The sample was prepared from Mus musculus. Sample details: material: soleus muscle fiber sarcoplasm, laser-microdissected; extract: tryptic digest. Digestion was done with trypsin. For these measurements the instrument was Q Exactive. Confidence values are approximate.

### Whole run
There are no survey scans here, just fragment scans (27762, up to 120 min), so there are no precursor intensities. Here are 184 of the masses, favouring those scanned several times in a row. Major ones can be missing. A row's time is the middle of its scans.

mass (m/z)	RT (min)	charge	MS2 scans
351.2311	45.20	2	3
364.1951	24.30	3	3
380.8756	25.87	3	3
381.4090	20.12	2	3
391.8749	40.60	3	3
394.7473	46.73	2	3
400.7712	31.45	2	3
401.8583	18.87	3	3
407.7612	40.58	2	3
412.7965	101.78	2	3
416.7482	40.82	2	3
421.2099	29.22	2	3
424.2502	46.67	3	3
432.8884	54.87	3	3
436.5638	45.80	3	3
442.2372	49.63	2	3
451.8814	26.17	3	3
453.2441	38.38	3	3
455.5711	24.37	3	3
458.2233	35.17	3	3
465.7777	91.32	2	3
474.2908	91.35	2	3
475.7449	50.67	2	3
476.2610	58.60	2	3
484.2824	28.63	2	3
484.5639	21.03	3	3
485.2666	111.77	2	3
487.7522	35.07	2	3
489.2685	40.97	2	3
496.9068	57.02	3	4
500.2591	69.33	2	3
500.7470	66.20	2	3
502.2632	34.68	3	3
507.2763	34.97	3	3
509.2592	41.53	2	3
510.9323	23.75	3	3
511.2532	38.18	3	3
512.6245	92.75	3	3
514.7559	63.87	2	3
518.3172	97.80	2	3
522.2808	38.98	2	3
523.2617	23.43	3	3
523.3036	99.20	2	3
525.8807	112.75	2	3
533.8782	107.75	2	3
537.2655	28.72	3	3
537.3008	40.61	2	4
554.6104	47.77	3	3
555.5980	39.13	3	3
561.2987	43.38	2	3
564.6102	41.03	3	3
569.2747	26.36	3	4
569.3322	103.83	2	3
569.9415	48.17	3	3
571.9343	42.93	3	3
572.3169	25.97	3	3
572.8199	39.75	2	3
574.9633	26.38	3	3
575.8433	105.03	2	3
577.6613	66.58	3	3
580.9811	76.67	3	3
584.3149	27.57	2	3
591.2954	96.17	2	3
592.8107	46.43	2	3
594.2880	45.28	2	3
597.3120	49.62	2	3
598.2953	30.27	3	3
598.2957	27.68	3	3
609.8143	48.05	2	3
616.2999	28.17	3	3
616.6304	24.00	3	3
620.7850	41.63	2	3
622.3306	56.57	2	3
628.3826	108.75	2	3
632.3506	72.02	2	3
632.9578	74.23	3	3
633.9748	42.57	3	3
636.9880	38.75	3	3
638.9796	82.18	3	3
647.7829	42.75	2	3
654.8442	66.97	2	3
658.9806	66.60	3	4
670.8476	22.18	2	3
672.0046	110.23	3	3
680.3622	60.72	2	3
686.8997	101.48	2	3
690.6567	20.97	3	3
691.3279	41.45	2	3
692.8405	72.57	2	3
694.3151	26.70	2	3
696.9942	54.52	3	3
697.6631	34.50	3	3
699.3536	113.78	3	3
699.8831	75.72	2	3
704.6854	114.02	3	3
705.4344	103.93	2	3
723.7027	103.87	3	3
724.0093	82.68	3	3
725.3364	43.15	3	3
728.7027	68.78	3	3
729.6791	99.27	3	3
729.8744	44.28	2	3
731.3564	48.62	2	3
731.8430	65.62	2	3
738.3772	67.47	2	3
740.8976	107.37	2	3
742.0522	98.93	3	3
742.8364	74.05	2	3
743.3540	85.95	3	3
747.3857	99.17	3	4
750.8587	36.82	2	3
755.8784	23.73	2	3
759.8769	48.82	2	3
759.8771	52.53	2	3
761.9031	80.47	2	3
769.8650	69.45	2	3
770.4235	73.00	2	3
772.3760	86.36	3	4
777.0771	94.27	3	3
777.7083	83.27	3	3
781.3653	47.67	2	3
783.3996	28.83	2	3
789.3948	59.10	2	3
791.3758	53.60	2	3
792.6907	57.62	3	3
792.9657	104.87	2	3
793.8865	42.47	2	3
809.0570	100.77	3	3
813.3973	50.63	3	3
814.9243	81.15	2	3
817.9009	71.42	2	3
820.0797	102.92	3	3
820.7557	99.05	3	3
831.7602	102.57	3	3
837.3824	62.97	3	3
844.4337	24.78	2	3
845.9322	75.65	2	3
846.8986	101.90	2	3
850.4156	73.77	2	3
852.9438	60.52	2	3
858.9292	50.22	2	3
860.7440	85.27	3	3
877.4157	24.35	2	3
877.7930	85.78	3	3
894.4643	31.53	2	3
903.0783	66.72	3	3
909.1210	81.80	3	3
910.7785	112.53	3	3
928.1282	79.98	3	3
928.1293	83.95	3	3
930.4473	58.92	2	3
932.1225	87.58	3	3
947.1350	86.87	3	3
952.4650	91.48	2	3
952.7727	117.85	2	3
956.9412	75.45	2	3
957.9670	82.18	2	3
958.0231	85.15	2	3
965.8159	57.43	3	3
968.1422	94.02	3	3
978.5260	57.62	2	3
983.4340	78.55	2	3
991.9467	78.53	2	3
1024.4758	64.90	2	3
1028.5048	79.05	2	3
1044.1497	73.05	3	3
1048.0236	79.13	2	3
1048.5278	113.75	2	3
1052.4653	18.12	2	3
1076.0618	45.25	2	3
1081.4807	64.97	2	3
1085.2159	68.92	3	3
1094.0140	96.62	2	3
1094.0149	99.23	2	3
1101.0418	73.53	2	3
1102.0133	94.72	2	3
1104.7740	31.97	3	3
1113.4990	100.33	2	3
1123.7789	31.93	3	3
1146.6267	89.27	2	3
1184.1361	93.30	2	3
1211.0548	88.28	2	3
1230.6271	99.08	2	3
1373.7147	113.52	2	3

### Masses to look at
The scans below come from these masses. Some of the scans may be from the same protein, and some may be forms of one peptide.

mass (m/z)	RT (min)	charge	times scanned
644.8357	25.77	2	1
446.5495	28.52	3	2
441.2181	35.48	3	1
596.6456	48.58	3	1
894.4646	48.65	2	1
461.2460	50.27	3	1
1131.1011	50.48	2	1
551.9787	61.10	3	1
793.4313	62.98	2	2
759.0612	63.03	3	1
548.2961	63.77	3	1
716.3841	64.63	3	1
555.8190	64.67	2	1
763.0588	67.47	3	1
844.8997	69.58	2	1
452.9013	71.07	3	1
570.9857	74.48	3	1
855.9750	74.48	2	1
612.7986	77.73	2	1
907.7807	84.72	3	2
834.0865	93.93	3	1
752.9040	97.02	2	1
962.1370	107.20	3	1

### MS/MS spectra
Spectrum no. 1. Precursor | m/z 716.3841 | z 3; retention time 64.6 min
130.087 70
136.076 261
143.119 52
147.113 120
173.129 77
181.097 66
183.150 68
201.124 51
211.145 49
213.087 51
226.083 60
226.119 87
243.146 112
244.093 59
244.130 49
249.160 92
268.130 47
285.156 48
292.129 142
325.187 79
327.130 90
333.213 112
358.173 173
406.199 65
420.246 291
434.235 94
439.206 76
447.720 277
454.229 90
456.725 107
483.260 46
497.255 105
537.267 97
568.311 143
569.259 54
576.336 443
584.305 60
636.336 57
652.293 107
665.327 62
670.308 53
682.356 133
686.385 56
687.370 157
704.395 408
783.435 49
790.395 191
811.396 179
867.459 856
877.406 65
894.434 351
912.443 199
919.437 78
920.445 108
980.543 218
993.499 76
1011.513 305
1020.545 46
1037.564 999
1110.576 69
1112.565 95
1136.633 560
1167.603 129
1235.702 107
Suggested sequence: NKDPLNETVVGLYQK[Formyl]SSVK
Probability correct: 90%
Explained peaks:
  147.113 y1
  333.213 y3
  420.246 y4
  576.336 y5
  704.395 y6
  867.459 y7
  434.235 y7++
  980.543 y8
  1037.564 y9
  1136.633 y10
  1235.702 y11
  243.146 b2
  358.173 b3
  568.311 b5
  682.356 b6
  811.396 b7
  406.199 b7++
  912.443 b8
  456.725 b8++
  1011.513 b9
  1110.576 b10
  1167.603 b11
  584.305 b11++
  130.087 y1-NH3
  686.385 y6-H2O
  687.370 y6-NH3
  1020.545 y9-NH3
  226.119 b2-NH3
  665.327 b6-NH3
  894.434 b8-H2O
  447.720 b8-H2O++
  993.499 b9-H2O
  497.255 b9-H2O++
  173.129 internal TV-CO
  183.150 internal PL-CO
  201.124 internal TV
  211.145 internal PL
  213.087 internal DP
  226.083 internal NE-H2O
  244.093 internal NE
  244.130 internal KD
  285.156 internal QK[Formyl]
  292.129 internal YQ
  325.187 internal PLN
  454.229 internal PLNE
  136.076 immonium Y

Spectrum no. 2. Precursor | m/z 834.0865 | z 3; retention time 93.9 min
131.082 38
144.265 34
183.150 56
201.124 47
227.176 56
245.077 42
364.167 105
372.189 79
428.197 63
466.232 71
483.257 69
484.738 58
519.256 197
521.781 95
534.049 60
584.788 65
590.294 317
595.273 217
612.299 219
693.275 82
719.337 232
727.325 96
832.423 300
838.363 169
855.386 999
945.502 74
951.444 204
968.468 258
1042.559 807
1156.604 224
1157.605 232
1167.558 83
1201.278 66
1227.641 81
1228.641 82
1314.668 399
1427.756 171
Suggested sequence: M[Oxidation]QGTLEDQIIQANPLLEAFGN[Ammonia-loss]AK
Probability correct: 35%
Explained peaks:
  372.189 y4
  519.256 y5
  590.294 y6
  719.337 y7
  832.423 y8
  945.502 y9
  1042.559 y10
  521.781 y10++
  1156.604 y11
  1227.641 y12
  201.124 y2-NH3
  483.257 b5-CH4SO
  612.299 b6-CH4SO
  727.325 b7-CH4SO
  855.386 b8-CH4SO
  968.468 b9-CH4SO
  1157.605 y11 isotope
  1228.641 y12 isotope

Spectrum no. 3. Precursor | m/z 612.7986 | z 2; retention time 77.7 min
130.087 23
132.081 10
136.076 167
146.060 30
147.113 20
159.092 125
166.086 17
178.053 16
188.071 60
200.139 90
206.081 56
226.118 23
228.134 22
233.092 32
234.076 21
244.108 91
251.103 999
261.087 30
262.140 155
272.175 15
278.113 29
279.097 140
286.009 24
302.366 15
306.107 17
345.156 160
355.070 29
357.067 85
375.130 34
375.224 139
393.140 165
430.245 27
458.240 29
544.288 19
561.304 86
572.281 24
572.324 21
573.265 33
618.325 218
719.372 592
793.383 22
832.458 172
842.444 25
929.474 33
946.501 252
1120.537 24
Suggested sequence: DYNITGWLDK
Probability correct: 99%
Explained peaks:
  147.113 y1
  262.140 y2
  375.224 y3
  561.304 y4
  618.325 y5
  719.372 y6
  832.458 y7
  946.501 y8
  279.097 b2
  393.140 b3
  130.087 y1-NH3
  929.474 y8-NH3
  261.087 b2-H2O
  375.130 b3-H2O
  251.103 a2
  200.139 internal NI-CO
  228.134 internal NI
  244.108 internal GW
  278.113 internal YN
  345.156 internal TGW
  458.240 internal ITGW
  136.076 immonium Y
  159.092 immonium W

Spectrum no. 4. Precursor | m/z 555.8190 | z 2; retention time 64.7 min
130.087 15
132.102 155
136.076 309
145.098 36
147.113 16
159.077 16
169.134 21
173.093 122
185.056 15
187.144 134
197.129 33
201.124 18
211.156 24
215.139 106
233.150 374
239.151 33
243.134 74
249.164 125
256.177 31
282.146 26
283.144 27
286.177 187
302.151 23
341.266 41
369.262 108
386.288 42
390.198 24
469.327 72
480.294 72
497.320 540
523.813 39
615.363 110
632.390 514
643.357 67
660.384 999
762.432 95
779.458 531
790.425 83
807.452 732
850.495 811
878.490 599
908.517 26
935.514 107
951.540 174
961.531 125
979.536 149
Suggested sequence: RVIQYFATI
Probability correct: 99%
Explained peaks:
  132.102 y1
  233.150 y2
  256.177 b2
  369.262 b3
  497.320 b4
  249.164 b4++
  660.384 b5
  807.452 b6
  878.490 b7
  979.536 b8
  215.139 y2-H2O
  286.177 y3-H2O
  239.151 b2-NH3
  480.294 b4-NH3
  643.357 b5-NH3
  790.425 b6-NH3
  961.531 b8-H2O
  341.266 a3
  469.327 a4
  632.390 a5
  779.458 a6
  850.495 a7
  951.540 a8
  145.098 internal AT-CO
  173.093 internal AT
  136.076 immonium Y

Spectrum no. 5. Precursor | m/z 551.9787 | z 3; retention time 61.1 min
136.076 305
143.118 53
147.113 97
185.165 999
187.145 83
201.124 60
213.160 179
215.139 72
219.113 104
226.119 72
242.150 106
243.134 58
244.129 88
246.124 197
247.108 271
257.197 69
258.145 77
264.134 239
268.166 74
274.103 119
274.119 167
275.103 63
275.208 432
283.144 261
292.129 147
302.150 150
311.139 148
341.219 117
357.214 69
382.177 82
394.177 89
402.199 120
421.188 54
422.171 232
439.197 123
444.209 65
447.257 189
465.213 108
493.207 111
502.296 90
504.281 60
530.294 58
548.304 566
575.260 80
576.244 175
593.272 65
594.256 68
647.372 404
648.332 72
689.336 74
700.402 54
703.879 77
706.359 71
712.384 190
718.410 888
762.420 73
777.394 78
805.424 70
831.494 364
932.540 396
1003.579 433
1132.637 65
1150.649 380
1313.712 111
Suggested sequence: VIQYFATIAVTGDKK
Probability correct: 99%
Explained peaks:
  147.113 y1
  275.208 y2
  447.257 y4
  548.304 y5
  647.372 y6
  718.410 y7
  831.494 y8
  932.540 y9
  1003.579 y10
  502.296 y10++
  1150.649 y11
  1313.712 y12
  213.160 b2
  341.219 b3
  504.281 b4
  257.197 y2-H2O
  530.294 y5-H2O
  700.402 y7-H2O
  1132.637 y11-H2O
  712.384 y13-H2O++
  805.424 b7-H2O
  185.165 a2
  187.145 internal TI-CO
  201.124 internal VT
  215.139 internal TI
  219.113 internal FA
  242.150 internal IQ
  244.129 internal DK
  258.145 internal VTG
  264.134 internal QY-CO
  274.103 internal TGD
  283.144 internal YF-CO
  292.129 internal QY
  311.139 internal YF
  357.214 internal ATIA
  382.177 internal YFA
  402.199 internal TGDK
  439.197 internal QYF
  136.076 immonium Y

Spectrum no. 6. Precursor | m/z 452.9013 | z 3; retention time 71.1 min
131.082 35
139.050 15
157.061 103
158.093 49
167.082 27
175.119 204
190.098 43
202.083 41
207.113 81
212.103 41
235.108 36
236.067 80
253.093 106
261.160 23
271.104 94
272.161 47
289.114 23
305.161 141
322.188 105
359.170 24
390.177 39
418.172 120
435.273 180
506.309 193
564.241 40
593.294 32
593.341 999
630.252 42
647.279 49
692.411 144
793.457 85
Suggested sequence: [Carbamidomethyl]-GSSFQTVSALFR
Probability correct: 70%
Explained peaks:
  175.119 y1
  322.188 y2
  435.273 y3
  506.309 y4
  593.341 y5
  692.411 y6
  793.457 y7
  202.083 b2
  289.114 b3
  564.241 b5
  158.093 y1-NH3
  305.161 y2-NH3
  271.104 b3-H2O
  418.172 b4-H2O
  647.279 b6-H2O
  207.113 internal SF-CO
  235.108 internal SF
  261.160 internal LF
  272.161 internal SAL

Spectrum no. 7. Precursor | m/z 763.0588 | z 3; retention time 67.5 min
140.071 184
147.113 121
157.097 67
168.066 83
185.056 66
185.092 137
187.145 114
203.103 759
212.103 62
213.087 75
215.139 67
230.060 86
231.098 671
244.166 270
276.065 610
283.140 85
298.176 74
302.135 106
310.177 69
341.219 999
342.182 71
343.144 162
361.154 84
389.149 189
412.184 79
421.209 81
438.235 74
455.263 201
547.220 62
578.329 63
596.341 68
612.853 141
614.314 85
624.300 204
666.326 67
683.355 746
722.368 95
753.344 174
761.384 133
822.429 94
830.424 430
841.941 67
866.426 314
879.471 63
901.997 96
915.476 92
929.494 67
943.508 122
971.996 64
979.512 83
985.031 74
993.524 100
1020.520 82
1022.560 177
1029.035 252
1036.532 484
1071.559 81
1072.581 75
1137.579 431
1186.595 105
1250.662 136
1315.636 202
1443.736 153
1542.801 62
Suggested sequence: TEAGATLTVKEDQIFPMNPPK
Probability correct: 99%
Explained peaks:
  147.113 y1
  244.166 y2
  341.219 y3
  455.263 y4
  683.355 y6
  342.182 y6++
  830.424 y7
  943.508 y8
  1071.559 y9
  1186.595 y10
  1315.636 y11
  1443.736 y12
  722.368 y12++
  1542.801 y13
  822.429 y14++
  929.494 y16++
  993.524 y18++
  1029.035 y19++
  231.098 b2
  302.135 b3
  438.235 y4-NH3
  666.326 y6-NH3
  1020.520 y19-NH3++
  213.087 b2-H2O
  412.184 b5-H2O
  203.103 a2
  187.145 internal TL-CO
  212.103 internal NP
  215.139 internal TL
  343.144 internal PMN

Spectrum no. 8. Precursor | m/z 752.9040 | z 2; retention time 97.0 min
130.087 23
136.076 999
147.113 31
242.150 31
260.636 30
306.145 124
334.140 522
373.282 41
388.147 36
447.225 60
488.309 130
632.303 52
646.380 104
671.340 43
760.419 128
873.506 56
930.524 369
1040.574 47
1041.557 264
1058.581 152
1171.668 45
Suggested sequence: [Formyl]-AAYLQGLNSADLLK
Probability correct: 85%
Explained peaks:
  147.113 y1
  373.282 y3
  488.309 y4
  646.380 y6
  760.419 y7
  873.506 y8
  930.524 y9
  1058.581 y10
  1171.668 y11
  334.140 b3
  447.225 b4
  632.303 b6
  130.087 y1-NH3
  1040.574 y10-H2O
  1041.557 y10-NH3
  306.145 a3
  242.150 internal LQ
  388.147 internal NSAD
  136.076 immonium Y

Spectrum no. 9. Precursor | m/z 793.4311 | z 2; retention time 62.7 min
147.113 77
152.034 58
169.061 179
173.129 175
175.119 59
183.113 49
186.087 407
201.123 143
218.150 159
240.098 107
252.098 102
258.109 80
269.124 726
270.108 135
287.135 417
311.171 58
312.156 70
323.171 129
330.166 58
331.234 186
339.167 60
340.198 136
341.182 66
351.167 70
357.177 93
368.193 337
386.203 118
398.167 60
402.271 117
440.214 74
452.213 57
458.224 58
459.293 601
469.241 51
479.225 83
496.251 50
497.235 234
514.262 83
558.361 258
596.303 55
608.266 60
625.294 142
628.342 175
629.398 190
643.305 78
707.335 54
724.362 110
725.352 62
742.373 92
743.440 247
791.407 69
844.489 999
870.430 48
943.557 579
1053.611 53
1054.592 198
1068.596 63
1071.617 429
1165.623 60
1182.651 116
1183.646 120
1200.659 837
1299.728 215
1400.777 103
Suggested sequence: GQTVEQVTNAVGALAK
Probability correct: 99%
Explained peaks:
  147.113 y1
  218.150 y2
  331.234 y3
  402.271 y4
  459.293 y5
  558.361 y6
  629.398 y7
  743.440 y8
  844.489 y9
  943.557 y10
  1071.617 y11
  1200.659 y12
  1299.728 y13
  1400.777 y14
  186.087 b2
  287.135 b3
  386.203 b4
  643.305 b6
  742.373 b7
  201.123 y2-NH3
  1053.611 y11-H2O
  1054.592 y11-NH3
  1182.651 y12-H2O
  169.061 b2-NH3
  269.124 b3-H2O
  270.108 b3-NH3
  368.193 b4-H2O
  497.235 b5-H2O
  625.294 b6-H2O
  724.362 b7-H2O
  725.352 b7-NH3
  240.098 internal EQ-H2O
  258.109 internal EQ
  312.156 internal TVE-H2O
  330.166 internal TVE
  339.167 internal VEQ-H2O
  357.177 internal VEQ
  458.224 internal QTVE
  1183.646 y12-H2O isotope

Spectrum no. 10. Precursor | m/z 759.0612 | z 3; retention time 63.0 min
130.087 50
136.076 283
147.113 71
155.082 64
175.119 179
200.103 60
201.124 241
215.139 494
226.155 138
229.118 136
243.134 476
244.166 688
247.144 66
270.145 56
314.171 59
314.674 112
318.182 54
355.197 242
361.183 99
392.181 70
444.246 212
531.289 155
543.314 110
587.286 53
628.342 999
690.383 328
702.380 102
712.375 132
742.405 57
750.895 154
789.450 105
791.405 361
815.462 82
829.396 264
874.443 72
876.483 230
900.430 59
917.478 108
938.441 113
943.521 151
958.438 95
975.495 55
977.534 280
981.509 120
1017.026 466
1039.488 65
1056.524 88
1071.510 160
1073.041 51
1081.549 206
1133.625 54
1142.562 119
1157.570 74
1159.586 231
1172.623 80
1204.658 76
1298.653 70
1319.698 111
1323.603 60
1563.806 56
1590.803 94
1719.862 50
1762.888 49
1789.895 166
Suggested sequence: IEAQNRPFDAK[Formyl]TSVFVAEPK
Probability correct: 90%
Explained peaks:
  147.113 y1
  244.166 y2
  444.246 y4
  543.314 y5
  690.383 y6
  789.450 y7
  876.483 y8
  977.534 y9
  1133.625 y10
  1204.658 y11
  1563.806 y14
  917.478 y16++
  981.509 y17++
  1017.026 y18++
  1081.549 y19++
  243.134 b2
  314.171 b3
  712.375 b6
  1142.562 b10
  1298.653 b11
  130.087 y1-NH3
  226.155 y2-H2O
  355.197 y3-H2O
  1073.041 y19-NH3++
  1056.524 b19-NH3++
  215.139 a2
  200.103 internal AQ
  247.144 internal VF
  318.182 internal FVA
  587.286 internal PFDAK[Formyl]

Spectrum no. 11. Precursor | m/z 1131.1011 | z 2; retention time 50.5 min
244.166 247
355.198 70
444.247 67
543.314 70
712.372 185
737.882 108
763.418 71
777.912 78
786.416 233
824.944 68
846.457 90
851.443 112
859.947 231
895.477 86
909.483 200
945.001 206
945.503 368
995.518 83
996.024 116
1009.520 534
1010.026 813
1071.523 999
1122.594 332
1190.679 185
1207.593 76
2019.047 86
Suggested sequence: IEAQNRPFDAK[Methyl]TSVFVAEPK
Probability correct: 35%
Explained peaks:
  244.166 y2
  444.247 y4
  543.314 y5
  1190.679 y11
  712.372 b6
  1071.523 b9
  786.416 b14++
  859.947 b15++
  909.483 b16++
  945.001 b17++
  1009.520 b18++
  355.198 y3-H2O
  1122.594 prec-NH3++
  945.503 b17++ isotope
  1010.026 b18++ isotope

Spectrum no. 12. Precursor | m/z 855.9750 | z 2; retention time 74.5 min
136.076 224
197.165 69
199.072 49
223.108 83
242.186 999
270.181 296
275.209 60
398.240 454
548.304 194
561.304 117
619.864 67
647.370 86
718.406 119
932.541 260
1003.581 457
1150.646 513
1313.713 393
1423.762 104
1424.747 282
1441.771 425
Against scan 5, the neutral mass is about 57.02 Da heavier. Recurring here: that scan's y2, y5, y6, y7, y9, y10, y11 and y12. Moved by the same mass: scan 5's b2 to 270.181, b3 to 398.240, b4 to 561.304.
Suggested sequence: [Carbamidomethyl]-VIQYFATIAVTGDKK
Probability correct: 65%
Explained peaks:
  275.209 y2
  548.304 y5
  647.370 y6
  718.406 y7
  932.541 y9
  1003.581 y10
  1150.646 y11
  1313.713 y12
  1441.771 y13
  270.181 b2
  398.240 b3
  561.304 b4
  1423.762 y13-H2O
  1424.747 y13-NH3
  242.186 a2
  136.076 immonium Y

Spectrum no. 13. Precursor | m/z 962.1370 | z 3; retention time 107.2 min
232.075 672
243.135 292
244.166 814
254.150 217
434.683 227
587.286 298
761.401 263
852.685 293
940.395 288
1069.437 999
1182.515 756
Suggested sequence: AC[Carbamidomethyl]IELIEKPMGIFSILEEEC[Carbamidomethyl]MFPK
Probability correct: 90%
Explained peaks:
  244.166 y2
  940.395 y7
  1069.437 y8
  1182.515 y9
  232.075 b2
  587.286 b5
  243.135 internal IE

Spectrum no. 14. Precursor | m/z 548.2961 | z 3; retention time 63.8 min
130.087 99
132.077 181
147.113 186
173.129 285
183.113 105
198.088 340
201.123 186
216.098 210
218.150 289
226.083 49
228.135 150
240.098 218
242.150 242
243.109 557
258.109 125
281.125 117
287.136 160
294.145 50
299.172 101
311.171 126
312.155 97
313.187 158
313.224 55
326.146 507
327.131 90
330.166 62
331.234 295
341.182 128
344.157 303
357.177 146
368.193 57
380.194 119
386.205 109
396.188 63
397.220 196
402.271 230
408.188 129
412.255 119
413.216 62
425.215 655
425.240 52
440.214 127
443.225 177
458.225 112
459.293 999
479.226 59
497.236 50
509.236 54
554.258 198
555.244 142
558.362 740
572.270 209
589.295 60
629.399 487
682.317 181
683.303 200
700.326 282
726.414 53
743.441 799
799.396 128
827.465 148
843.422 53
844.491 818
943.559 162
Relative to scan 9, the neutral mass is about 57.02 Da heavier. The peaks in common include scan 9's y3, y4, y5, y6, y7, y8, y9 and y10. Moved by the same mass: scan 9's b2 to 243.109, b3 to 344.157, b4 to 443.225, b6 to 700.326, b7 to 799.396.
Suggested sequence: [Carbamidomethyl]-GQTVEQVTNAVGALAK
Probability correct: 70%
Explained peaks:
  147.113 y1
  218.150 y2
  331.234 y3
  402.271 y4
  459.293 y5
  558.362 y6
  629.399 y7
  743.441 y8
  844.491 y9
  943.559 y10
  243.109 b2
  344.157 b3
  443.225 b4
  572.270 b5
  700.326 b6
  799.396 b7
  130.087 y1-NH3
  201.123 y2-NH3
  313.224 y3-H2O
  726.414 y8-NH3
  827.465 y9-NH3
  226.083 b2-NH3
  326.146 b3-H2O
  327.131 b3-NH3
  425.215 b4-H2O
  554.258 b5-H2O
  555.244 b5-NH3
  682.317 b6-H2O
  683.303 b6-NH3
  198.088 internal TN-H2O
  216.098 internal TN
  228.135 internal QV
  240.098 internal EQ-H2O
  242.150 internal GAL
  258.109 internal EQ
  287.136 internal TNA
  299.172 internal AVGA
  312.155 internal TVE-H2O
  313.187 internal GALA
  330.166 internal TVE
  357.177 internal VEQ
  386.205 internal VTNA
  458.225 internal QTVE

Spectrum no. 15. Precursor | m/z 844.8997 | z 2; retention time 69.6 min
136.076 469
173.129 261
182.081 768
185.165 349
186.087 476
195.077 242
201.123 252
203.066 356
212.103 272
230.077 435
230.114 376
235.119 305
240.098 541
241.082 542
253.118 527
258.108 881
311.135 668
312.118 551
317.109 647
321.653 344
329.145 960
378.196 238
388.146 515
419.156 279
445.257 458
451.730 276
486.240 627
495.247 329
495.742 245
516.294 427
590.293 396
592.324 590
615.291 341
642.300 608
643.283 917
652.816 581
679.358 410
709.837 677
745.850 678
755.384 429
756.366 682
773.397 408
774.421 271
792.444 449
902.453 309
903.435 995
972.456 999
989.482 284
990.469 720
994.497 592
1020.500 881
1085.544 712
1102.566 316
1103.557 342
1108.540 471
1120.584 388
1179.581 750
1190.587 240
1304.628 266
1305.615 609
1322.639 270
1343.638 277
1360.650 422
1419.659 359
Suggested sequence: QEAPPHIFSISDNAY
Probability correct: 99%
Explained peaks:
  182.081 y1
  253.118 y2
  1360.650 y12
  258.108 b2
  329.145 b3
  773.397 b7
  1120.584 b10
  1322.639 b12
  1343.638 y12-NH3
  240.098 b2-H2O
  241.082 b2-NH3
  311.135 b3-H2O
  312.118 b3-NH3
  642.300 b6-H2O
  643.283 b6-NH3
  755.384 b7-H2O
  756.366 b7-NH3
  378.196 b7-H2O++
  902.453 b8-H2O
  903.435 b8-NH3
  451.730 b8-H2O++
  989.482 b9-H2O
  990.469 b9-NH3
  495.247 b9-H2O++
  495.742 b9-NH3++
  1102.566 b10-H2O
  1103.557 b10-NH3
  1190.587 b11-NH3
  1304.628 b12-H2O
  1305.615 b12-NH3
  652.816 b12-H2O++
  1419.659 b13-NH3
  709.837 b13-H2O++
  745.850 b14-NH3++
  230.114 a2
  173.129 internal SI-CO
  186.087 internal NA
  201.123 internal SI
  203.066 internal SD
  230.077 internal DN
  235.119 internal PH
  317.109 internal SDN
  388.146 internal SDNA
  445.257 internal PPHI
  592.324 internal PPHIF
  679.358 internal PPHIFS
  136.076 immonium Y

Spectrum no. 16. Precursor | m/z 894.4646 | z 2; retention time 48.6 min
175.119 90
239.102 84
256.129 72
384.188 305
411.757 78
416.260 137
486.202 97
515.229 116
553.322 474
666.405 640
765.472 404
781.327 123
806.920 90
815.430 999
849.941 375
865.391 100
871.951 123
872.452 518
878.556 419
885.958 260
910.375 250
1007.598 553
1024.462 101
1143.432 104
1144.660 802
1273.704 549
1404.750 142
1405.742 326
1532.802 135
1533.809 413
Suggested sequence: [Carbamidomethyl]-TPGAMEHELVLHQLR
Probability correct: 85%
Explained peaks:
  175.119 y1
  416.260 y3
  553.322 y4
  666.405 y5
  765.472 y6
  878.556 y7
  1007.598 y8
  1144.660 y9
  1273.704 y10
  1404.750 y11
  1532.802 y13
  815.430 y14++
  256.129 b2
  384.188 b4
  515.229 b5
  781.327 b7
  910.375 b8
  806.920 y14-NH3++
  885.958 prec-NH3++
  486.202 internal PGAME

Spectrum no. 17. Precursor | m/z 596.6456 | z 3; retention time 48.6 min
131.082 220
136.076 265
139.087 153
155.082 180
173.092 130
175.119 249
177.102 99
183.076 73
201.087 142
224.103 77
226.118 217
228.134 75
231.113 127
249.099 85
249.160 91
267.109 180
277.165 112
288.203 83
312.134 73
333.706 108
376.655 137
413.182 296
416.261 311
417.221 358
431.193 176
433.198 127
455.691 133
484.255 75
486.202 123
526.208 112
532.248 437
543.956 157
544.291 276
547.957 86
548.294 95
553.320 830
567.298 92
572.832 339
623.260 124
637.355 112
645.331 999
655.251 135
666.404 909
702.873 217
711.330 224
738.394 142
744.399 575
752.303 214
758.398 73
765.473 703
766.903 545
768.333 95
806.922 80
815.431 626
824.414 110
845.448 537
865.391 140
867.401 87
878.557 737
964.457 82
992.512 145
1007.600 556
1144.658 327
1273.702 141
The same neutral mass as scan 16, in a different charge state and at about the same time. Recurring here: that scan's y4, y5, y6, y7, y8, y9, y10 and y14++.
Suggested sequence: [Carbamidomethyl]-TPGAMEHELVLHQLR
Probability correct: 85%
Explained peaks:
  175.119 y1
  288.203 y2
  416.261 y3
  553.320 y4
  277.165 y4++
  666.404 y5
  333.706 y5++
  765.473 y6
  878.557 y7
  1007.600 y8
  1144.658 y9
  572.832 y9++
  1273.702 y10
  637.355 y10++
  702.873 y11++
  738.394 y12++
  766.903 y13++
  815.431 y14++
  543.956 y14+++
  455.691 b8++
  758.398 y13-NH3++
  806.922 y14-NH3++
  131.082 a1
  228.134 a2
  155.082 internal PG
  226.118 internal PGA
  249.099 internal EH-H2O
  267.109 internal EH
  486.202 internal PGAME
  623.260 internal PGAMEH
  544.291 y14+++ isotope

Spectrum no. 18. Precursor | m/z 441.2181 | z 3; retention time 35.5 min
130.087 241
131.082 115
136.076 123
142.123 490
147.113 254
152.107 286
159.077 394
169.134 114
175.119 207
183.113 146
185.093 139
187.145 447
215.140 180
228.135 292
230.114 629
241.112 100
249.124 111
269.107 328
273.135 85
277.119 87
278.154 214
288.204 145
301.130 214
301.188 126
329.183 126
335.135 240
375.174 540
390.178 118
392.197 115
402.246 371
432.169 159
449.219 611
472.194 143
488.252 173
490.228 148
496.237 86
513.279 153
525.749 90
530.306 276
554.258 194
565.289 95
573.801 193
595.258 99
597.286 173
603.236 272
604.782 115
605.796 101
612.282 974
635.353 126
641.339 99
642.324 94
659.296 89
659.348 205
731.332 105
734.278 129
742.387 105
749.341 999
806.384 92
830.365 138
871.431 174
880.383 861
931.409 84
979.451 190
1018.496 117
Suggested sequence: LTGAVMHYGNMK
Probability correct: 99%
Explained peaks:
  147.113 y1
  278.154 y2
  392.197 y3
  449.219 y4
  612.282 y5
  749.341 y6
  375.174 y6++
  880.383 y7
  979.451 y8
  490.228 y8++
  525.749 y9++
  554.258 y10++
  604.782 y11++
  215.140 b2
  130.087 y1-NH3
  595.258 y5-NH3
  187.145 a2
  131.082 internal TG-CO
  159.077 internal TG
  228.135 internal GAV
  230.114 internal TGA
  241.112 internal MH-CO
  269.107 internal MH
  273.135 internal HY-CO
  301.130 internal HY
  329.183 internal TGAV
  335.135 internal YGN
  432.169 internal MHY
  472.194 internal HYGN
  136.076 immonium Y
Looks chimeric with: IKFEM[Oxidation]EQNLR, 3+, precursor 441.90. Ions: y1 175.119, y2 288.204, y3 402.246, y4 530.306, y5 659.348, y6 806.384

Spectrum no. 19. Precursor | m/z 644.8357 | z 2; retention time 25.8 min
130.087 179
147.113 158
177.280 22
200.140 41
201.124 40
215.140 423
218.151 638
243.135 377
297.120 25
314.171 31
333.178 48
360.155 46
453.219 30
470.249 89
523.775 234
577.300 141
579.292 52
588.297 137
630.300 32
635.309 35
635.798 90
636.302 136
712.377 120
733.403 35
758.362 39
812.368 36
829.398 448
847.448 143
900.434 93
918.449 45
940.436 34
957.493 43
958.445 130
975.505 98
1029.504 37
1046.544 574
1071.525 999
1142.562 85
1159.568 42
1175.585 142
Compared with scan 10, this peptide measures about 986.50 Da lighter. Shared peaks include that scan's b2, b3, b6, b10 and y1. Moved by the same mass, divided by the ion's charge: that scan's y11 to 218.151 (y2 here), y14 to 577.300 (y5 here), y18++ to 523.775 (y9++ here), y19++ to 588.297 (y10++ here).
Suggested sequence: IEAQNRPFDAK
Probability correct: 99%
Explained peaks:
  147.113 y1
  218.151 y2
  333.178 y3
  577.300 y5
  733.403 y6
  847.448 y7
  975.505 y8
  1046.544 y9
  523.775 y9++
  1175.585 y10
  588.297 y10++
  243.135 b2
  314.171 b3
  712.377 b6
  1071.525 b9
  1142.562 b10
  130.087 y1-NH3
  200.140 y2-H2O
  201.124 y2-NH3
  957.493 y8-H2O
  579.292 y10-H2O++
  215.140 a2
  360.155 internal PFD
  470.249 internal AQNR

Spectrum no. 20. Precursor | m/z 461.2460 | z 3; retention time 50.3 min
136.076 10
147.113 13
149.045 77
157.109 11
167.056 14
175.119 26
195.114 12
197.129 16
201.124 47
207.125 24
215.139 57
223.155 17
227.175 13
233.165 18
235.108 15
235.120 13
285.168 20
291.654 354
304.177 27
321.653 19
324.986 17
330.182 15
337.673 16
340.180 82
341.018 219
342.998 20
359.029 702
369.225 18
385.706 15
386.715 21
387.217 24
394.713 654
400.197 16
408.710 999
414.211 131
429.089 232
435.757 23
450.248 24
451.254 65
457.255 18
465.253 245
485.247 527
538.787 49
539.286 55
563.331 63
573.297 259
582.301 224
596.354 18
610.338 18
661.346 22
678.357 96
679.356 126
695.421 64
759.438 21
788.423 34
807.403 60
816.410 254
Suggested sequence: RQEAPPHIFSIS
Probability correct: 99%
Explained peaks:
  285.168 b2
  414.211 b3
  485.247 b4
  582.301 b5
  291.654 b5++
  679.356 b6
  340.180 b6++
  816.410 b7
  408.710 b7++
  465.253 b8++
  538.787 b9++
  201.124 y2-H2O
  661.346 b6-H2O
  400.197 b7-NH3++
  573.297 b10-H2O++
  457.255 a4
  788.423 a7
  195.114 internal PP
  207.125 internal PH-CO
  235.108 internal FS
  235.120 internal PH
  539.286 b9++ isotope

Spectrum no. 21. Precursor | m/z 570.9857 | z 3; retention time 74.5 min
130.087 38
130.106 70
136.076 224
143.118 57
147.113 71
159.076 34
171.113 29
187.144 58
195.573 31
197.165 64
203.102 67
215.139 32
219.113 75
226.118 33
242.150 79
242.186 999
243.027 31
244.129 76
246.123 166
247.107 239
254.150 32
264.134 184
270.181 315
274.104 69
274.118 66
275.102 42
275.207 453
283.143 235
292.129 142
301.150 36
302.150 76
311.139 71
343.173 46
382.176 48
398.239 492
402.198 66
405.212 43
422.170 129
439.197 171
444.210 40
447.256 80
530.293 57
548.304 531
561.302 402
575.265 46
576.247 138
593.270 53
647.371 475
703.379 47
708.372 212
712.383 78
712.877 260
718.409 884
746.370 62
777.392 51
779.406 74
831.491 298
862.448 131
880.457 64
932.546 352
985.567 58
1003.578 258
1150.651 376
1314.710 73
Relative to scan 5, this peptide measures about 57.02 Da heavier. Shared peaks include scan 5's y4, y5, y6, y7, y8, y9, y10 and y11. Moved by the same mass: that scan's b2 to 270.181, b3 to 398.239, b4 to 561.302.
Suggested sequence: [Carbamidomethyl]-VIQYFATIAVTGDKK
Probability correct: 75%
Explained peaks:
  147.113 y1
  275.207 y2
  447.256 y4
  548.304 y5
  647.371 y6
  718.409 y7
  831.491 y8
  932.546 y9
  1003.578 y10
  1150.651 y11
  270.181 b2
  398.239 b3
  561.302 b4
  708.372 b5
  779.406 b6
  880.457 b7
  130.087 y1-NH3
  530.293 y5-H2O
  985.567 y10-H2O
  712.383 y13-H2O++
  712.877 y13-NH3++
  862.448 b7-H2O
  242.186 a2
  143.118 internal AV-CO
  159.076 internal TG
  171.113 internal AV
  187.144 internal TI-CO
  215.139 internal TI
  219.113 internal FA
  242.150 internal IQ
  244.129 internal DK
  264.134 internal QY-CO
  274.104 internal TGD
  283.143 internal YF-CO
  292.129 internal QY
  301.150 internal GDK
  311.139 internal YF
  382.176 internal YFA
  402.198 internal TGDK
  405.212 internal IQY
  439.197 internal QYF
  136.076 immonium Y

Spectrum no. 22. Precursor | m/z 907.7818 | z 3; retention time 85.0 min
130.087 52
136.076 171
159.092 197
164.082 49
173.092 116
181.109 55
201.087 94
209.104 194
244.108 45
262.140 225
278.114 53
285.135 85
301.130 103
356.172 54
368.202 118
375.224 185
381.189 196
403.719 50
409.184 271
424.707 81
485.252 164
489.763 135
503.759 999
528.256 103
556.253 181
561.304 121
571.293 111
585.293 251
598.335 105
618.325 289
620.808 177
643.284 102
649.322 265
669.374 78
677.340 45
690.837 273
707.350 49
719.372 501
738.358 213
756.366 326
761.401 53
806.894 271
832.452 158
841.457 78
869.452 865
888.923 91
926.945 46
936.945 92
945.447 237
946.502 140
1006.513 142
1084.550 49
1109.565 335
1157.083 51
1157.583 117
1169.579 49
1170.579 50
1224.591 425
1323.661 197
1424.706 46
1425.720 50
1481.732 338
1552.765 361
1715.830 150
Compared with scan 3, this peptide measures about 1496.74 Da heavier. Shared peaks include that scan's y2, y3, y4, y5, y6, y7 and y8.
Suggested sequence: AEAHFSLIHYAGTVDYNITGWLDK
Probability correct: 99%
Explained peaks:
  262.140 y2
  375.224 y3
  561.304 y4
  618.325 y5
  719.372 y6
  832.452 y7
  946.502 y8
  1109.565 y9
  1224.591 y10
  1323.661 y11
  1424.706 y12
  1481.732 y13
  1552.765 y14
  1715.830 y15
  926.945 y16++
  1157.083 y20++
  201.087 b2
  409.184 b4
  556.253 b5
  643.284 b6
  756.366 b7
  869.452 b8
  1006.513 b9
  503.759 b9++
  1169.579 b10
  585.293 b10++
  620.808 b11++
  649.322 b12++
  806.894 b15++
  945.447 b17++
  130.087 y1-NH3
  738.358 b7-H2O
  690.837 b13-H2O++
  173.092 a2
  381.189 a4
  528.256 a5
  841.457 a8
  181.109 internal AH-CO
  209.104 internal AH
  244.108 internal GW
  278.114 internal YN
  285.135 internal HF
  301.130 internal HY
  356.172 internal AHF
  485.252 internal HFSL
  136.076 immonium Y
  159.092 immonium W
  1157.583 y20++ isotope
  1170.579 b10 isotope
  1425.720 y12 isotope

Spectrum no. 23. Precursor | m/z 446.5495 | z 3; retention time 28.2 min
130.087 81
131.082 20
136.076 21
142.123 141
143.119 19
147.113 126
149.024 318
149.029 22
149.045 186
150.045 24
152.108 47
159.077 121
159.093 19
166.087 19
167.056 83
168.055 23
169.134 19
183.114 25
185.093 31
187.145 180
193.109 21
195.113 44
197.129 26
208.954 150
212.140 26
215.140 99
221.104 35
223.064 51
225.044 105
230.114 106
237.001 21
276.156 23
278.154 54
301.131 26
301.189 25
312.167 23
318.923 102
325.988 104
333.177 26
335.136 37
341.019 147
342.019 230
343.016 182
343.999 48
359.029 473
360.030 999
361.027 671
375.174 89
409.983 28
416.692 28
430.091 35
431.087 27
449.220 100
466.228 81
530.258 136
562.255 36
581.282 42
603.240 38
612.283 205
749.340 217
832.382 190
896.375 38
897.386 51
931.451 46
Relative to scan 18, this peptide measures about 15.99 Da heavier. Recurring here: scan 18's b2, y1, y2, y4, y5, y6 and y6++. Moved by the same mass, divided by the ion's charge: that scan's y7 to 896.375, y10++ to 562.255.
Suggested sequence: LTGAVM[Oxidation]HYGNMK
Probability correct: 99%
Explained peaks:
  147.113 y1
  278.154 y2
  449.220 y4
  612.283 y5
  749.340 y6
  375.174 y6++
  896.375 y7
  562.255 y10++
  215.140 b2
  130.087 y1-NH3
  832.382 y7-CH4SO
  931.451 y8-CH4SO
  530.258 y10-CH4SO++
  197.129 b2-H2O
  187.145 a2
  136.076 immonium Y

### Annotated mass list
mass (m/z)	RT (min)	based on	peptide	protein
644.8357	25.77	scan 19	IEAQNRPFDAK	Myh2
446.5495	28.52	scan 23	LTGAVM[Oxidation]HYGNMK	Myh2 (or a close relative)
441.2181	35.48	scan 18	LTGAVMHYGNMK	Myh2 (or a close relative)
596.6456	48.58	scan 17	[Carbamidomethyl]-TPGAMEHELVLHQLR	Myh2 (or a close relative)
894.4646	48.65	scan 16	[Carbamidomethyl]-TPGAMEHELVLHQLR	Myh2 (or a close relative)
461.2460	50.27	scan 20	RQEAPPHIFSIS	Myh2 (or a close relative)
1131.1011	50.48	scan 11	IEAQNRPFDAK[Methyl]TSVFVAEPK (only a guess)	Myh2, if the peptide is right
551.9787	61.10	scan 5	VIQYFATIAVTGDKK	Myh2 (or a close relative)
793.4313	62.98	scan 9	GQTVEQVTNAVGALAK	Myh2
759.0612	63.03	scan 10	IEAQNRPFDAK[Formyl]TSVFVAEPK	Myh2
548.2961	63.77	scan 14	[Carbamidomethyl]-GQTVEQVTNAVGALAK (uncertain)	Myh2, if the peptide is right
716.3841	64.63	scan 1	NKDPLNETVVGLYQK[Formyl]SSVK	Myh2
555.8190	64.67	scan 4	RVIQYFATI	Myh2 (or a close relative)
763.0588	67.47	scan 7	TEAGATLTVKEDQIFPMNPPK	Myh2
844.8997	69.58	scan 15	QEAPPHIFSISDNAY	Myh2 (or a close relative)
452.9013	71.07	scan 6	[Carbamidomethyl]-GSSFQTVSALFR (uncertain)	Myh2 (or a close relative), if the peptide is right
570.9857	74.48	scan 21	[Carbamidomethyl]-VIQYFATIAVTGDKK (uncertain)	Myh2 (or a close relative), if the peptide is right
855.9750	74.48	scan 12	[Carbamidomethyl]-VIQYFATIAVTGDKK (uncertain)	Myh2 (or a close relative), if the peptide is right
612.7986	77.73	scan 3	DYNITGWLDK	Myh2 (or a close relative)
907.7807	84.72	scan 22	AEAHFSLIHYAGTVDYNITGWLDK	Myh2
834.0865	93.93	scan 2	M[Oxidation]QGTLEDQIIQANPLLEAFGN[Ammonia-loss]AK (only a guess)	a variant or close relative of Myh2, if the peptide is right
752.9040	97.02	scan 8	[Formyl]-AAYLQGLNSADLLK	Myh2
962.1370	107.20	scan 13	AC[Carbamidomethyl]IELIEKPMGIFSILEEEC[Carbamidomethyl]MFPK	Myh2 (or a close relative)

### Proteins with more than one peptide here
- Scans 1, 3, 4, 5, 7, 8, 9, 10, 13, 15, 16, 17, 18, 19, 20, 22 and 23: 15 peptides of Myosin-2 (Myh2, G3UW82). These scans cover residues 25-44, 64-84, 148-163, 191-206, 355-366, 387-400, 417-432, 522-545, 576-618 and 687-701 of its 1942 residues. 8 of the peptides could also come from a close relative. Scans 2, 6, 11, 12, 14 and 21 may belong here too.